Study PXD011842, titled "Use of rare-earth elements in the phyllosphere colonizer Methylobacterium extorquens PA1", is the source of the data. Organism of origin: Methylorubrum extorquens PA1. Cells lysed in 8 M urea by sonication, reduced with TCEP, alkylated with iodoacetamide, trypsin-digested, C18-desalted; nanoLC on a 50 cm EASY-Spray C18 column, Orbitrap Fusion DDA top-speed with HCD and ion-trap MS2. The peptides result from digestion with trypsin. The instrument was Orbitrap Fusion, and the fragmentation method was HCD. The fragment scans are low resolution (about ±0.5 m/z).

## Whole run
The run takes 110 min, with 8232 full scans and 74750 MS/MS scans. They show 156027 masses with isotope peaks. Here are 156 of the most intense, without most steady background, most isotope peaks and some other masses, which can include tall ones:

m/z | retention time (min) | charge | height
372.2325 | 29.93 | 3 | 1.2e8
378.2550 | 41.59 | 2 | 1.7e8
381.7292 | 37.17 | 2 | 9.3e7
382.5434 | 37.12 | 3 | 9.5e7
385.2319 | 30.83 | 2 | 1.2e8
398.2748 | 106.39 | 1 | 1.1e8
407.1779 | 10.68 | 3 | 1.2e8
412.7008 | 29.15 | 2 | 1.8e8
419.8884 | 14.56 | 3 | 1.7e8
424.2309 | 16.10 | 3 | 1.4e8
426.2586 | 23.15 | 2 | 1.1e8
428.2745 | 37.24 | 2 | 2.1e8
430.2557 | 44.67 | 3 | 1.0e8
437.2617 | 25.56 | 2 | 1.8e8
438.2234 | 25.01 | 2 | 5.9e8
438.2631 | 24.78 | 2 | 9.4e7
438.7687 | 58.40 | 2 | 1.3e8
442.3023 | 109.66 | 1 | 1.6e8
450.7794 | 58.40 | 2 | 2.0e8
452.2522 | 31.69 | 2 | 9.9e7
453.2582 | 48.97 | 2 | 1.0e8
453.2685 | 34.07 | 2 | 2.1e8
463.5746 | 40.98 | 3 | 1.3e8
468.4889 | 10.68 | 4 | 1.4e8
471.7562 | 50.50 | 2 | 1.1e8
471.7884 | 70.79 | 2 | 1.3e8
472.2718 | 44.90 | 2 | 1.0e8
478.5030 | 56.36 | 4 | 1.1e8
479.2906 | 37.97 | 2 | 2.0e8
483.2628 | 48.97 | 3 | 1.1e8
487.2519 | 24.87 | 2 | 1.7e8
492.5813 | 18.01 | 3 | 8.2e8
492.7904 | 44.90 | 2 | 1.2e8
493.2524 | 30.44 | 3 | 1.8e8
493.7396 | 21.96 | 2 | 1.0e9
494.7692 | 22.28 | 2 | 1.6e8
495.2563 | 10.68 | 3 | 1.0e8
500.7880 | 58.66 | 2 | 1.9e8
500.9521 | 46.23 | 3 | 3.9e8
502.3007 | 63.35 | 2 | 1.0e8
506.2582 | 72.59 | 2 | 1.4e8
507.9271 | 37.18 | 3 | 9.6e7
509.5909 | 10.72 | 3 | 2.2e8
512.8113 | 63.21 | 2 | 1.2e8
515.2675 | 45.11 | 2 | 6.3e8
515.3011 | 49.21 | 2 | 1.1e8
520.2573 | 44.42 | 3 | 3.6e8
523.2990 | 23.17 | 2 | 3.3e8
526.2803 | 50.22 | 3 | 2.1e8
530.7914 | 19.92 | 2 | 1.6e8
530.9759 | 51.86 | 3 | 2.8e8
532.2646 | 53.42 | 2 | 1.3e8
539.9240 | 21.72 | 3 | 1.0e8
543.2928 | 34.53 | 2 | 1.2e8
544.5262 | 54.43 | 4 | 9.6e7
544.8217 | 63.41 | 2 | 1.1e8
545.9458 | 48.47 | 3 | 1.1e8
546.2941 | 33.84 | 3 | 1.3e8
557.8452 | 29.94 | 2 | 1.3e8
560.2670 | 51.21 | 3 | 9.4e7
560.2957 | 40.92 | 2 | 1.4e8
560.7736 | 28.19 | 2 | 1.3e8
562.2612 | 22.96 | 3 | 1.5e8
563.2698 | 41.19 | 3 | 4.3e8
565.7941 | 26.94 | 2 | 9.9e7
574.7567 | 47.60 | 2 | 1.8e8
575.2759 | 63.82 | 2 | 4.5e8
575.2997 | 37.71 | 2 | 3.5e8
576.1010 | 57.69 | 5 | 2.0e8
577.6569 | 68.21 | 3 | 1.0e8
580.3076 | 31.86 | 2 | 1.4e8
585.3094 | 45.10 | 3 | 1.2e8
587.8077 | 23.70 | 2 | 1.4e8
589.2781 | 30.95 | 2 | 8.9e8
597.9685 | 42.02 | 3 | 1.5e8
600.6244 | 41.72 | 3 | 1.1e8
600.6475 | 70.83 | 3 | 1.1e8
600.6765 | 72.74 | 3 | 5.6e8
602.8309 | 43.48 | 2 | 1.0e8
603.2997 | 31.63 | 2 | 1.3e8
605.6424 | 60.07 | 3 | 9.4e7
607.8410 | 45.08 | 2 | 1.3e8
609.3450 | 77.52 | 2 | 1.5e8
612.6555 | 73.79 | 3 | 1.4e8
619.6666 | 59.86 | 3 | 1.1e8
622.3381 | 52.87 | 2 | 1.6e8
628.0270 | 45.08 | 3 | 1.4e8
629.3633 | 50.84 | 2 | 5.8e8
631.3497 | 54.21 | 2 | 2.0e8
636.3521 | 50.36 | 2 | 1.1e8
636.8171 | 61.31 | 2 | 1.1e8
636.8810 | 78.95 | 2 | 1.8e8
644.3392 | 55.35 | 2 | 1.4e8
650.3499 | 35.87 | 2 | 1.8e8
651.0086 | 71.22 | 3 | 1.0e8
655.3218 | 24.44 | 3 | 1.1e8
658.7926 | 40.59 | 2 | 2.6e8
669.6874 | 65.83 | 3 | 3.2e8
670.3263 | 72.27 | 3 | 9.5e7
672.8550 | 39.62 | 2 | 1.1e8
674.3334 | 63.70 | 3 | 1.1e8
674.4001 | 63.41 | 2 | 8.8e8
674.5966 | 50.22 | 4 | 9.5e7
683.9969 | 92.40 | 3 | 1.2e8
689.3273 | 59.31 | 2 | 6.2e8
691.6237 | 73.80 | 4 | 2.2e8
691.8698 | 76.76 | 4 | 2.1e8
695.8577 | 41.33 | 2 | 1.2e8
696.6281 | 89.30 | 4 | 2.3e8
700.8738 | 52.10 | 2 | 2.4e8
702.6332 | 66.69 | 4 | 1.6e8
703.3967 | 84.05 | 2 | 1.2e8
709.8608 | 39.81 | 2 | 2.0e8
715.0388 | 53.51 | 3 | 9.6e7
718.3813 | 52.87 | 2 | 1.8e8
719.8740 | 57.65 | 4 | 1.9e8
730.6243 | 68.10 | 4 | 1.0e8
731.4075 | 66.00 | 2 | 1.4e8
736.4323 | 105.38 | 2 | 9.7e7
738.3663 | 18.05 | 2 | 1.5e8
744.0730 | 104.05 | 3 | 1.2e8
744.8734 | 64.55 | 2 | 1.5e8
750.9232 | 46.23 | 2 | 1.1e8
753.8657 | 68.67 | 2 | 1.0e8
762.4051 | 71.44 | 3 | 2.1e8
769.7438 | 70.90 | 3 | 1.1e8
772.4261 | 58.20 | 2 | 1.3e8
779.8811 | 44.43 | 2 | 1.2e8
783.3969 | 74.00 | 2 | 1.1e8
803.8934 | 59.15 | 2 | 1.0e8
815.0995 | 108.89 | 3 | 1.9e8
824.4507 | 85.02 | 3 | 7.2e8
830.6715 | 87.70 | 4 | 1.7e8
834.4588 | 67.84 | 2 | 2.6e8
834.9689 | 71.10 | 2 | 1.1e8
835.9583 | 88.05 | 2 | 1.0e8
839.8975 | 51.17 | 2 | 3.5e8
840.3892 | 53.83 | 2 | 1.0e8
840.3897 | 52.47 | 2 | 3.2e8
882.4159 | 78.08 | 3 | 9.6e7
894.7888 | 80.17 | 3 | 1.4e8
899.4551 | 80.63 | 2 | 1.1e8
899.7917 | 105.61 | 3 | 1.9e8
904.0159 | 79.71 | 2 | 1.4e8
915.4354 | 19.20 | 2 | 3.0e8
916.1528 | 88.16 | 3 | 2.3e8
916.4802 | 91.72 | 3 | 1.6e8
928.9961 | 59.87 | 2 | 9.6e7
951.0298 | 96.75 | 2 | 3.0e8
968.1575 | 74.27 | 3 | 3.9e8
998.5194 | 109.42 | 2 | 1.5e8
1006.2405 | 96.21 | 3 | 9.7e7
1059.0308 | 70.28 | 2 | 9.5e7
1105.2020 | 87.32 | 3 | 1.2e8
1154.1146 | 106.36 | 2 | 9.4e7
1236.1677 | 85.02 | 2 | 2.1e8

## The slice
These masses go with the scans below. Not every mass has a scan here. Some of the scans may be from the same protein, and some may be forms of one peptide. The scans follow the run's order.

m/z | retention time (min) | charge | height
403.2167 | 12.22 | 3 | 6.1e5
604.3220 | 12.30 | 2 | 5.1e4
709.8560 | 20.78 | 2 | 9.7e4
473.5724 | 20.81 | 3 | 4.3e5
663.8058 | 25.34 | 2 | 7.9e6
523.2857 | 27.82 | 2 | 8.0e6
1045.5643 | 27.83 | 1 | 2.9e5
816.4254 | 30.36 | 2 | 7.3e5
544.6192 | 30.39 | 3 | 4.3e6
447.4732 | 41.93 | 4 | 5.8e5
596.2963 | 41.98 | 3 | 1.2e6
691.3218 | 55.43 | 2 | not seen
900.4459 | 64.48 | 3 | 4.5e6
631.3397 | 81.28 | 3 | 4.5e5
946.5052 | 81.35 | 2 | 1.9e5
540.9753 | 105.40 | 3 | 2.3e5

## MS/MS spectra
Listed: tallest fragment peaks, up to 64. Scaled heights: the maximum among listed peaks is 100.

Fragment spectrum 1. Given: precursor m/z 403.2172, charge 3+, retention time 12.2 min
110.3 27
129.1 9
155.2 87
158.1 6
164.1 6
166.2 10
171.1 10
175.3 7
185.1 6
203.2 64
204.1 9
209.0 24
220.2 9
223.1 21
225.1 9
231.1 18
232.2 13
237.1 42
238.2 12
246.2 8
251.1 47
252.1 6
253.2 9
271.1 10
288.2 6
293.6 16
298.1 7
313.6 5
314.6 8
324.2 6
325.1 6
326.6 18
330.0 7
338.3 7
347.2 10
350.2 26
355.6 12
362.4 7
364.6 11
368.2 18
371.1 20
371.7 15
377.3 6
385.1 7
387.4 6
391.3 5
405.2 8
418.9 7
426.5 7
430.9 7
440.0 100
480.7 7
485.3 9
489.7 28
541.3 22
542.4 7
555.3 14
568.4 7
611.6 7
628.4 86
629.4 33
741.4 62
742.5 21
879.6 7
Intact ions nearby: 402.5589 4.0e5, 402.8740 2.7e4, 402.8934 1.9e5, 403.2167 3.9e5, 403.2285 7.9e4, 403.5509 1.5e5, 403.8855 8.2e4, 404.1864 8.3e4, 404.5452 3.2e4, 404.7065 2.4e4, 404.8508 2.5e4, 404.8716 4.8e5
Candidates: {"VMVHLSHGTAR": "99%"}
Protein: Zn-binding quinone oxidoreductase (TK0001_5229, A0A2N9AWV2, Methylorubrum extorquens)
Peak labels: y8^2 at 440.0 | y6 at 628.4 | a2 at 203.2 | y7 at 741.4 | y6+i at 629.4 | y9^2 at 489.7 | imm H at 110.3 | y5 at 541.3 | y7+i at 742.5 | y7^2 at 371.1 | b2 at 231.1 | y8^3 at 293.6 | y10^2 at 555.3 | y3 at 347.2 | y5^2 at 271.1 | y6^2 at 314.6 | y2 at 246.2 | y1 at 175.3 | y5+i at 542.4 | y1-NH3 at 158.1

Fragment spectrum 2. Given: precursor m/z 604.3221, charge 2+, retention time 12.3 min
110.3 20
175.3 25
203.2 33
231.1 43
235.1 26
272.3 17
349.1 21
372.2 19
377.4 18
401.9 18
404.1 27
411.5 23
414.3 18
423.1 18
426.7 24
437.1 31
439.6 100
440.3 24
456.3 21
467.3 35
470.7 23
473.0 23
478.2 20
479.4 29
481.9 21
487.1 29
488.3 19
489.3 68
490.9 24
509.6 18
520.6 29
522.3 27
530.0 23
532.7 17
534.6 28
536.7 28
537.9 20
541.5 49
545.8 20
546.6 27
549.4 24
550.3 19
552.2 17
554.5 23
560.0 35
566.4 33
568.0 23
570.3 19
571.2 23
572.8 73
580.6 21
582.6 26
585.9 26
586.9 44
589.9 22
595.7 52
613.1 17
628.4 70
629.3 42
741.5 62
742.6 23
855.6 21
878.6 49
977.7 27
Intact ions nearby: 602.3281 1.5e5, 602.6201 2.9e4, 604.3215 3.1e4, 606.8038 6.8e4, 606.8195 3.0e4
Same neutral mass as scan 1, in a different charge state and at about the same time. Recurring here: scan 1's b2, y1, y5, y6, y7 and y9^2.
Candidates: {"VMVHLSHGTAR": "99%"}
Protein: Zn-binding quinone oxidoreductase (TK0001_5229, A0A2N9AWV2, Methylorubrum extorquens)
Peak labels: y6 at 628.4 | y9^2 at 489.3 | y7 at 741.5 | precursor-H2O^2 at 595.7 | y8 at 878.6 | y5 at 541.5 | b2 at 231.1 | b4 at 467.3 | a2 at 203.2 | y9 at 977.7 | y4 at 404.1 | y1 at 175.3 | y7+i at 742.6 | b5 at 580.6 | imm H at 110.3

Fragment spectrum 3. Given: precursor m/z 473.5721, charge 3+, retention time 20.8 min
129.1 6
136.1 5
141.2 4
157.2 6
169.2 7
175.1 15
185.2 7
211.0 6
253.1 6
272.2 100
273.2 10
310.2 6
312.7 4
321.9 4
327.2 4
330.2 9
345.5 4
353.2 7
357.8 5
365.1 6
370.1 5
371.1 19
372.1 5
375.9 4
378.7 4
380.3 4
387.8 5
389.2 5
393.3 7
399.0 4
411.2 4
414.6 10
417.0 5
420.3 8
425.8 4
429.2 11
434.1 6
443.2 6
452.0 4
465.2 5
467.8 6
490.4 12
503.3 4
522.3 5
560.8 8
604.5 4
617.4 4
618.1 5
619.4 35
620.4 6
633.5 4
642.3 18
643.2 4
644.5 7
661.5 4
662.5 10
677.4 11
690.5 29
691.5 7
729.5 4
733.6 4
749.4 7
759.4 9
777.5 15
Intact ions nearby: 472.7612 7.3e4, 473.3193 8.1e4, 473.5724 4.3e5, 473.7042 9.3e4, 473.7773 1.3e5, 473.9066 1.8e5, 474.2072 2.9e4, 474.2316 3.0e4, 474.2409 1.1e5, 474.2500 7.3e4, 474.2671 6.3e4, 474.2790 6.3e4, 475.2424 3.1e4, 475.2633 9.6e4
Candidates: {"RAVYEASPASDPR": "99%"}
Protein: Homoserine O-acetyltransferase (metXA, A0AAX3WJT8, Methylorubrum extorquens)
Peak labels: y2 at 272.2 | b5 at 619.4 | b6 at 690.5 | y6 at 642.3 | y1 at 175.1 | b7 at 777.5 | b4 at 490.4 | b8-H2O^2 or b8-NH3^2 at 429.2 | b7-H2O at 759.4 | b6+i at 691.5 | b5+i at 620.4 | imm Y at 136.1 | b3 at 327.2 | y7 at 729.5 | y6+i at 643.2

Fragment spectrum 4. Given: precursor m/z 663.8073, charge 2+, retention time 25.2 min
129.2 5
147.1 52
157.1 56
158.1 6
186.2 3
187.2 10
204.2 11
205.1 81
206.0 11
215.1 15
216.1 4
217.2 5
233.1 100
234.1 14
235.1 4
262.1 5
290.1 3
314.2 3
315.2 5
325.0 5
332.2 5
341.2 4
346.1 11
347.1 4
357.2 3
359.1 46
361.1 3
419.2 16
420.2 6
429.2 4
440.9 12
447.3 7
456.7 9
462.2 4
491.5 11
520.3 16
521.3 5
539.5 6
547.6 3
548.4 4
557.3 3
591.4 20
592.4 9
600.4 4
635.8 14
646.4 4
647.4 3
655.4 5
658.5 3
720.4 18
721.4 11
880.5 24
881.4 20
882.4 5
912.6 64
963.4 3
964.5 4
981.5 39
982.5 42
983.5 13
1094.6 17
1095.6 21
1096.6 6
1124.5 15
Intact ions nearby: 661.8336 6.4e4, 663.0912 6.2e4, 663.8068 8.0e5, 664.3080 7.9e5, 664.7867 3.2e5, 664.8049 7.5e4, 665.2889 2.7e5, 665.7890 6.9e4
Candidates: {"TMITC[Carbamidomethyl]EATSQGK": "99%"}
Protein: Uncharacterized protein (BK022_18665, A0A1S1NXN7, Methylorubrum extorquens)
Peak labels: b2 at 233.1 | a2 at 205.1 | y1 at 147.1 | y9 at 981.5 | y8 at 880.5 | a10 at 1095.6 | y6 at 591.4 | y7 at 720.4 | y10 at 1094.6 | y4 at 419.2 | y5 at 520.3 | b2-H2O at 215.1 | y8^2 at 440.9 | y2 at 204.2 | b3 at 346.1 | y9^2 at 491.5 | y2-NH3 at 187.2 | y6+i at 592.4 | b4 at 447.3 | y5+i at 521.3 | y1-H2O at 129.2 | y3 at 332.2 | y3-NH3 at 315.2 | b4-H2O at 429.2 | y9-NH3 at 964.5 | y3-H2O at 314.2 | y9-H2O at 963.4 | y2-H2O at 186.2

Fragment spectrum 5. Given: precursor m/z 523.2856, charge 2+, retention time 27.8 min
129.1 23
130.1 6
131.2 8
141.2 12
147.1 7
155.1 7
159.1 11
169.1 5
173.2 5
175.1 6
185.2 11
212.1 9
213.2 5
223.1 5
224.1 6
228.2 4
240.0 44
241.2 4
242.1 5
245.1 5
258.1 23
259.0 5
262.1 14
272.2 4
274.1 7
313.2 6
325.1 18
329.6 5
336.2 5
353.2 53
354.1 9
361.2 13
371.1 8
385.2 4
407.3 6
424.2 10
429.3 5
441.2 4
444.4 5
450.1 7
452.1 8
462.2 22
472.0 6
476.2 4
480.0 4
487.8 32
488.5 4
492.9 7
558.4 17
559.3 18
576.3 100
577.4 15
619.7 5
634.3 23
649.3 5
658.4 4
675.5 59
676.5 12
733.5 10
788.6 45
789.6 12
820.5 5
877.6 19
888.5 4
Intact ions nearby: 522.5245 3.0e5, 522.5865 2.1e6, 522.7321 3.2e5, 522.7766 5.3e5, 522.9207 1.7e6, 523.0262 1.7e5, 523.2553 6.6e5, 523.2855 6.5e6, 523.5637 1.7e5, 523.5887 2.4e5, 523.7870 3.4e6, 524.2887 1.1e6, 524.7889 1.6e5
Candidates: {"EQLVNTVSR": "99%"}
Protein: Uncharacterized protein (BK022_18665, A0A1S1NXN7, Methylorubrum extorquens)
Peak labels: y5 at 576.3 | y6 at 675.5 | b3-H2O at 353.2 | y7 at 788.6 | b2-H2O at 240.0 | b2 at 258.1 | y4 at 462.2 | y5-NH3 at 559.3 | y5+i at 577.4 | y2 at 262.1 | y3 at 361.2 | y7+i at 789.6 | y6+i at 676.5 | b3 at 371.1 | y1 at 175.1 | y2-NH3 at 245.1 | y6-NH3 at 658.4

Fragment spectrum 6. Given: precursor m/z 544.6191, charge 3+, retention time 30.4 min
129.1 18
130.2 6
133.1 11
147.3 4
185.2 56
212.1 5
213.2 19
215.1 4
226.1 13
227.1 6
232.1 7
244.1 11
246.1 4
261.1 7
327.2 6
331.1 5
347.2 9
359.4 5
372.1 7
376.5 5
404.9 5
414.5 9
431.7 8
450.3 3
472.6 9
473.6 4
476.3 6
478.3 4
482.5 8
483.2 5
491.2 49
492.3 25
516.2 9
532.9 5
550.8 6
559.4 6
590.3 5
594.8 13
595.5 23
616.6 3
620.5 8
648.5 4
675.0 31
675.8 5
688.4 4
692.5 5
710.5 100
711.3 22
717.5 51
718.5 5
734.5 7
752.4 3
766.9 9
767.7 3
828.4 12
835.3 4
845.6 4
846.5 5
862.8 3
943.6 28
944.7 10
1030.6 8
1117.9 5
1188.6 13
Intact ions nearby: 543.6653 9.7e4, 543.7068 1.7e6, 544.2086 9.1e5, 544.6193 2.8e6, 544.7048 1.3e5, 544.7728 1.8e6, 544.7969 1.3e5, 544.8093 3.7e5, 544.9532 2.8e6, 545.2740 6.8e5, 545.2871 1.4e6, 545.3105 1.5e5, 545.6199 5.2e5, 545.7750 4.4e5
Candidates: {"VIAC[Carbamidomethyl]ASSPEKLETAR": "99%"}
Protein: Zn-binding quinone oxidoreductase (TK0001_5229, A0A2N9AWV2, Methylorubrum extorquens)
Peak labels: y13^2 at 710.5 | a2 at 185.2 | y6 at 717.5 | y12^2 at 675.0 | y8 at 943.6 | b2 at 213.2 | y11 at 1188.6 | y11^2 at 594.8 | y7-H2O at 828.4 | y8+i at 944.7 | y3 at 347.2 | y9^2 at 516.2 | y8^2 at 472.6 | y14^2 at 766.9 | y9 at 1030.6 | y4 at 476.3 | y10^2 at 559.4 | y6^2 at 359.4 | y6+i at 718.5 | y7 at 846.5 | y2 at 246.1

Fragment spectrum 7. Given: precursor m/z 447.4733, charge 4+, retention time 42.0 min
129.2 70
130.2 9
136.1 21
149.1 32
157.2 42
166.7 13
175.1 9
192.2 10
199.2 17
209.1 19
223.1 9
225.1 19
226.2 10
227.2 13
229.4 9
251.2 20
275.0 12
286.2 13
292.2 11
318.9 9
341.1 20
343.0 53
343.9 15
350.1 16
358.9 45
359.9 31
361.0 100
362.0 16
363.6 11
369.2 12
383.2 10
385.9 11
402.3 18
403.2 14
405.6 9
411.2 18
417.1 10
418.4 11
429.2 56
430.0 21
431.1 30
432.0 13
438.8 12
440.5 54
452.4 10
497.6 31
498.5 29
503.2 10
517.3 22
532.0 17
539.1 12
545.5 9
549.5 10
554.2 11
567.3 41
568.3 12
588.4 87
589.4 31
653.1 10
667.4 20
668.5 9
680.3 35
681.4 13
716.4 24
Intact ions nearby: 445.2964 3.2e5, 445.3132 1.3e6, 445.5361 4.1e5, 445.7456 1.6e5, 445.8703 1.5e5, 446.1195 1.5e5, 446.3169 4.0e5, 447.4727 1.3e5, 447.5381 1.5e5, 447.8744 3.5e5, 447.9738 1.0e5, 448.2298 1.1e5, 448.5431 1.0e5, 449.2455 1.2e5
Candidates: {"AHGADDLIDYKADNLR": "99%"}
Protein: Zn-binding quinone oxidoreductase (TK0001_5229, A0A2N9AWV2, Methylorubrum extorquens)
Peak labels: y5 at 588.4 | y7^2 at 440.5 | y6^2 at 358.9 | y1-H2O at 157.2 | b6 at 567.3 | b7 at 680.3 | y8^2 at 497.6 | y5+i at 589.4 | y6 at 716.4 | y4 at 517.3 | imm Y at 136.1 | b2 at 209.1 | y3 at 402.3 | b7+i at 681.4 | b6+i at 568.3 | y1 at 175.1

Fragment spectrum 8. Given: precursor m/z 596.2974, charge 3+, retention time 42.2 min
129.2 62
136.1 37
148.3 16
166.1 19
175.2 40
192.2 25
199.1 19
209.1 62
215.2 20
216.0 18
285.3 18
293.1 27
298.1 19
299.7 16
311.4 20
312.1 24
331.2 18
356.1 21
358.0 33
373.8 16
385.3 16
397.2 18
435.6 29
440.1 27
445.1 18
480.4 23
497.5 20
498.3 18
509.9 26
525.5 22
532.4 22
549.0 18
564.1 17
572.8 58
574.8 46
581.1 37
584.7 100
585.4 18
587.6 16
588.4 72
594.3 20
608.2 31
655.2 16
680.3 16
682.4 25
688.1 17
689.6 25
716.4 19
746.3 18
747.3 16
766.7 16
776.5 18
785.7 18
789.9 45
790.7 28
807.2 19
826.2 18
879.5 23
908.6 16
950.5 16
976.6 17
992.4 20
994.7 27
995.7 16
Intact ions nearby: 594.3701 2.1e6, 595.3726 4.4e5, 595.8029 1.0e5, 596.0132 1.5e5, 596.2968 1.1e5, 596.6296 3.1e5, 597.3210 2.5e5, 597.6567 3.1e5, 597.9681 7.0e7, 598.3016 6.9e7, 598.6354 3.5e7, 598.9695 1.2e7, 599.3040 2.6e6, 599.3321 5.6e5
The same neutral mass as scan 7, at another charge and at about the same time. The peaks in common include scan 7's b2, b7, y1, y5 and y6.
Candidates: {"AHGADDLIDYKADNLR": "90%"}
Protein: Zn-binding quinone oxidoreductase (TK0001_5229, A0A2N9AWV2, Methylorubrum extorquens)
Peak labels: y5 at 588.4 | b2 at 209.1 | y15^3 at 572.8 | y14^2 at 789.9 | y1 at 175.2 | imm Y at 136.1 | y8 at 994.7 | y7 at 879.5 | b15^2 at 807.2 | y6 at 716.4 | b8^2 at 397.2 | b9 at 908.6 | y3-NH3 at 385.3 | b7 at 680.3 | y8+i at 995.7

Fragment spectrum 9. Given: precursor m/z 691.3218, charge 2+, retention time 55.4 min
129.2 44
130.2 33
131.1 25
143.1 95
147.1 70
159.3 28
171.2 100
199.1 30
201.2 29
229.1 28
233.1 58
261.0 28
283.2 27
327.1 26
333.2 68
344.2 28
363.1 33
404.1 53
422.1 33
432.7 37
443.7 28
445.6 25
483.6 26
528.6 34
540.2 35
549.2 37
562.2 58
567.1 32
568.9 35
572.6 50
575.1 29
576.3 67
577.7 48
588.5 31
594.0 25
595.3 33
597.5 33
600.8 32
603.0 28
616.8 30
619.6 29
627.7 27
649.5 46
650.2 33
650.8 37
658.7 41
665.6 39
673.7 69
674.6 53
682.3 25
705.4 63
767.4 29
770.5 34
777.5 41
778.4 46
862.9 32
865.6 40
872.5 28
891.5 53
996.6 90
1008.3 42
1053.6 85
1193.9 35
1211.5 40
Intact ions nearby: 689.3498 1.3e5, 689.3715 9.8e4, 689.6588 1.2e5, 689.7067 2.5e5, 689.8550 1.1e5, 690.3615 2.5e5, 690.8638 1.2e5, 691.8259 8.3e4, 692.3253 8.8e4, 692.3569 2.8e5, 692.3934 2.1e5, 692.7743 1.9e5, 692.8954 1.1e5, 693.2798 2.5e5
Candidates: unidentified

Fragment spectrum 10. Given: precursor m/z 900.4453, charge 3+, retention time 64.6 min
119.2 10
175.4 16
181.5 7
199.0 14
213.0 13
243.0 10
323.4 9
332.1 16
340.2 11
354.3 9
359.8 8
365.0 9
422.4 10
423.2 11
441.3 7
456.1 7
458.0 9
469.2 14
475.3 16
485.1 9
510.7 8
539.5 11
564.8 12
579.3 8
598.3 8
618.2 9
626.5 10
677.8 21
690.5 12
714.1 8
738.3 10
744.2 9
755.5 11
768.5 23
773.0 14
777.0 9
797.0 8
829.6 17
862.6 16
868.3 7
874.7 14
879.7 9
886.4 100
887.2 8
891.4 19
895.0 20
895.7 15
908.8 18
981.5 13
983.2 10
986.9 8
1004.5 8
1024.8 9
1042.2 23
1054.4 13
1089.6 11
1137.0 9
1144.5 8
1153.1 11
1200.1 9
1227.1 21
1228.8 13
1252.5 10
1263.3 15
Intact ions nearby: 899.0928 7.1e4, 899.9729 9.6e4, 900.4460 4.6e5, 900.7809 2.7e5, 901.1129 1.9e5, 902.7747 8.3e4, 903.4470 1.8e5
Candidates: no confident match

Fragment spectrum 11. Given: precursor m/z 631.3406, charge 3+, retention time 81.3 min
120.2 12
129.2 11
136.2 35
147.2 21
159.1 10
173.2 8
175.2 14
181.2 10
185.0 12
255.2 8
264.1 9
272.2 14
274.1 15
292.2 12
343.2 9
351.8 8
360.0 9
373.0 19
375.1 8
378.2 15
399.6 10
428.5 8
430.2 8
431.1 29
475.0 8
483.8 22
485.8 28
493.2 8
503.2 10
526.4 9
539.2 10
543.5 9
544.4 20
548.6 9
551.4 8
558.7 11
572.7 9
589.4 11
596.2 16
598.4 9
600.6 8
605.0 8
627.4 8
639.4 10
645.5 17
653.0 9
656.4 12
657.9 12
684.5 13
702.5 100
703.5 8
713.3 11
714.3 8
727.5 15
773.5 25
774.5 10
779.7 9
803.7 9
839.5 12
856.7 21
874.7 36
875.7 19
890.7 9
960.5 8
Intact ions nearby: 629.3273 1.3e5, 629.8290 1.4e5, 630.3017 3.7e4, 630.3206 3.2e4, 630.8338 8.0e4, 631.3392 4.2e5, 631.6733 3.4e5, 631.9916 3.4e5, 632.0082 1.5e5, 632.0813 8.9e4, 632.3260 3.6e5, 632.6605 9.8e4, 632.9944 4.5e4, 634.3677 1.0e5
Candidates: {"LGPFQIAYQTAGTLNAAR": "99%"}
Protein: Homoserine O-acetyltransferase (metXA, A0AAX3WJT8, Methylorubrum extorquens)
Peak labels: y7 at 702.5 | y9 at 874.7 | imm Y at 136.2 | y8 at 773.5 | y5 at 544.4 | y9+i at 875.7 | y6 at 645.5 | b7 at 727.5 | y1 at 175.2 | y7-H2O at 684.5 | imm F at 120.2 | b6 at 656.4 | b6-NH3 at 639.4 | y8+i at 774.5 | y5-H2O or b5-NH3 at 526.4 | y7^2 at 351.8 | y7+i at 703.5 | y6-H2O at 627.4 | b10-H2O^2 at 551.4

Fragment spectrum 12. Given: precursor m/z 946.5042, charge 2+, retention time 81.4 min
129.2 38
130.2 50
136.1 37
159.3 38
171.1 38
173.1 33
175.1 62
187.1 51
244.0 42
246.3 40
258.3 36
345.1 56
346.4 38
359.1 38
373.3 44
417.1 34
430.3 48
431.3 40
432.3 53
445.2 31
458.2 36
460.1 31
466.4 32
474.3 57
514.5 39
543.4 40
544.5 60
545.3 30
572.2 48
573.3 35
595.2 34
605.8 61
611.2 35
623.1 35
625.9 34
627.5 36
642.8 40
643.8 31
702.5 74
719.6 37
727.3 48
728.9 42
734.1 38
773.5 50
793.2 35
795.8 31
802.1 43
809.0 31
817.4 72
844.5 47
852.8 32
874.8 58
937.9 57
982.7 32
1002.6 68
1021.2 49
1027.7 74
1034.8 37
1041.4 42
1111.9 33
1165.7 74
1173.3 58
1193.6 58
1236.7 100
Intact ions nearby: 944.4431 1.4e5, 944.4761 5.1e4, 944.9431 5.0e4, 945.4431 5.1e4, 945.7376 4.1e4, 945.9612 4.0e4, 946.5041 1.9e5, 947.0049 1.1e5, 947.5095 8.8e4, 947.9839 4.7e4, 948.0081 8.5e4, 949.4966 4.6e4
Same neutral mass as scan 11, at another charge and at about the same time. Recurring here: that scan's y1, y5, y7 and y8.
Candidates: {"LGPFQIAYQTAGTLNAAR": "99%"}
Protein: Homoserine O-acetyltransferase (metXA, A0AAX3WJT8, Methylorubrum extorquens)
Peak labels: y12 at 1236.7 | y7 at 702.5 | y11 at 1165.7 | y10 at 1002.6 | y1 at 175.1 | y5 at 544.5 | precursor-H2O^2 at 937.9 | y8 at 773.5 | b5 at 543.4 | y2 at 246.3 | b2 at 171.1 | imm Y at 136.1

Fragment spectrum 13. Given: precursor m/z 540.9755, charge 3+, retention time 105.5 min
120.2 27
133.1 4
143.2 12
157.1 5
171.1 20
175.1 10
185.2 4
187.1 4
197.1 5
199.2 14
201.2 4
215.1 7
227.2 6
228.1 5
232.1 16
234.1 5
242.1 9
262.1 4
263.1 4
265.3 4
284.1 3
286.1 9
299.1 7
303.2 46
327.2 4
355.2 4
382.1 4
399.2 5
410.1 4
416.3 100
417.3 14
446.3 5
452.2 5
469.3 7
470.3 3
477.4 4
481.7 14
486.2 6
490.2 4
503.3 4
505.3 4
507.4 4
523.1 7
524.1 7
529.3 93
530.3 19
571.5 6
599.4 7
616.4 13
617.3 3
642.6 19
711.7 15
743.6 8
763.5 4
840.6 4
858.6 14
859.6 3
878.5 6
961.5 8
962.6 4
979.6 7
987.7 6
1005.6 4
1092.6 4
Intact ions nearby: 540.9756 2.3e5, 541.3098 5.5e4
Candidates: {"VAALNFFDTLIIAGR": "99%"}
Protein: Zn-binding quinone oxidoreductase (TK0001_5229, A0A2N9AWV2, Methylorubrum extorquens)
Peak labels: y4 at 416.3 | y5 at 529.3 | y3 at 303.2 | imm F at 120.2 | b2 at 171.1 | y5+i at 530.3 | y6 at 642.6 | y2 at 232.1 | y8 at 858.6 | y4+i at 417.3 | b9-H2O^2 or b9-NH3^2 at 481.7 | b6 at 616.4 | a2 at 143.2 | y1 at 175.1 | y3-NH3 at 286.1 | b3 at 242.1 | b9-H2O at 961.5 | y7 at 743.6 | b6-NH3 at 599.4 | b5 at 469.3 | y2-NH3 at 215.1 | b9 at 979.6 | b8 at 878.5 | y1-H2O at 157.1 | y4-NH3 at 399.2 | b9-H2O+i at 962.6 | a4 at 327.2 | b4 at 355.2 | y9^2 at 503.3 | y5^2 at 265.3 | b7 at 763.5 | y9 at 1005.6 | b10 at 1092.6 | y8+i at 859.6 | b6+i at 617.3

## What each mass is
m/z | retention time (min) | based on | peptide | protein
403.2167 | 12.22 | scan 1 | VMVHLSHGTAR | Zn-binding quinone oxidoreductase (A0A2N9AWV2)
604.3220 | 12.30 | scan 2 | VMVHLSHGTAR | Zn-binding quinone oxidoreductase (A0A2N9AWV2)
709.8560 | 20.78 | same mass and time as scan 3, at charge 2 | RAVYEASPASDPR | metXA
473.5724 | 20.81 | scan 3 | RAVYEASPASDPR | metXA
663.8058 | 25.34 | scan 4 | TMITC[Carbamidomethyl]EATSQGK | Uncharacterized protein (A0A1S1NXN7)
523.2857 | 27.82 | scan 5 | EQLVNTVSR | Uncharacterized protein (A0A1S1NXN7)
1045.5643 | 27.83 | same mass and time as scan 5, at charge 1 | EQLVNTVSR | Uncharacterized protein (A0A1S1NXN7)
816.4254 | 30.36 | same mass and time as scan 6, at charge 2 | VIAC[Carbamidomethyl]ASSPEKLETAR | Zn-binding quinone oxidoreductase (A0A2N9AWV2)
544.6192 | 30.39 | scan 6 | VIAC[Carbamidomethyl]ASSPEKLETAR | Zn-binding quinone oxidoreductase (A0A2N9AWV2)
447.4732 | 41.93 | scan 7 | AHGADDLIDYKADNLR | Zn-binding quinone oxidoreductase (A0A2N9AWV2)
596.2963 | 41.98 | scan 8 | AHGADDLIDYKADNLR | Zn-binding quinone oxidoreductase (A0A2N9AWV2)
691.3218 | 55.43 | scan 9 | unassigned | -
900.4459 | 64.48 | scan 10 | unassigned | -
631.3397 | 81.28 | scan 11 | LGPFQIAYQTAGTLNAAR | metXA
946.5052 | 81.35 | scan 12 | LGPFQIAYQTAGTLNAAR | metXA
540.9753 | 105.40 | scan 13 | VAALNFFDTLIIAGR | Zn-binding quinone oxidoreductase (A0A2N9AWV2)

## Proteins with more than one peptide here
- Scans 1, 2, 6, 7, 8 and 13: 4 peptides of Zn-binding quinone oxidoreductase (TK0001_5229, A0A2N9AWV2, Methylorubrum extorquens). These scans cover residues 36-50, 85-95 and 167-197 of its 326 residues.
- Scans 3, 11 and 12: 2 peptides of Homoserine O-acetyltransferase (metXA, A0AAX3WJT8, Methylorubrum extorquens). These scans cover residues 23-35 and 55-72 of its 405 residues.
- Scans 4 and 5: 2 peptides of Uncharacterized protein (BK022_18665, A0A1S1NXN7, Methylorubrum extorquens). These scans cover residues 51-59 and 129-140 of its 175 residues.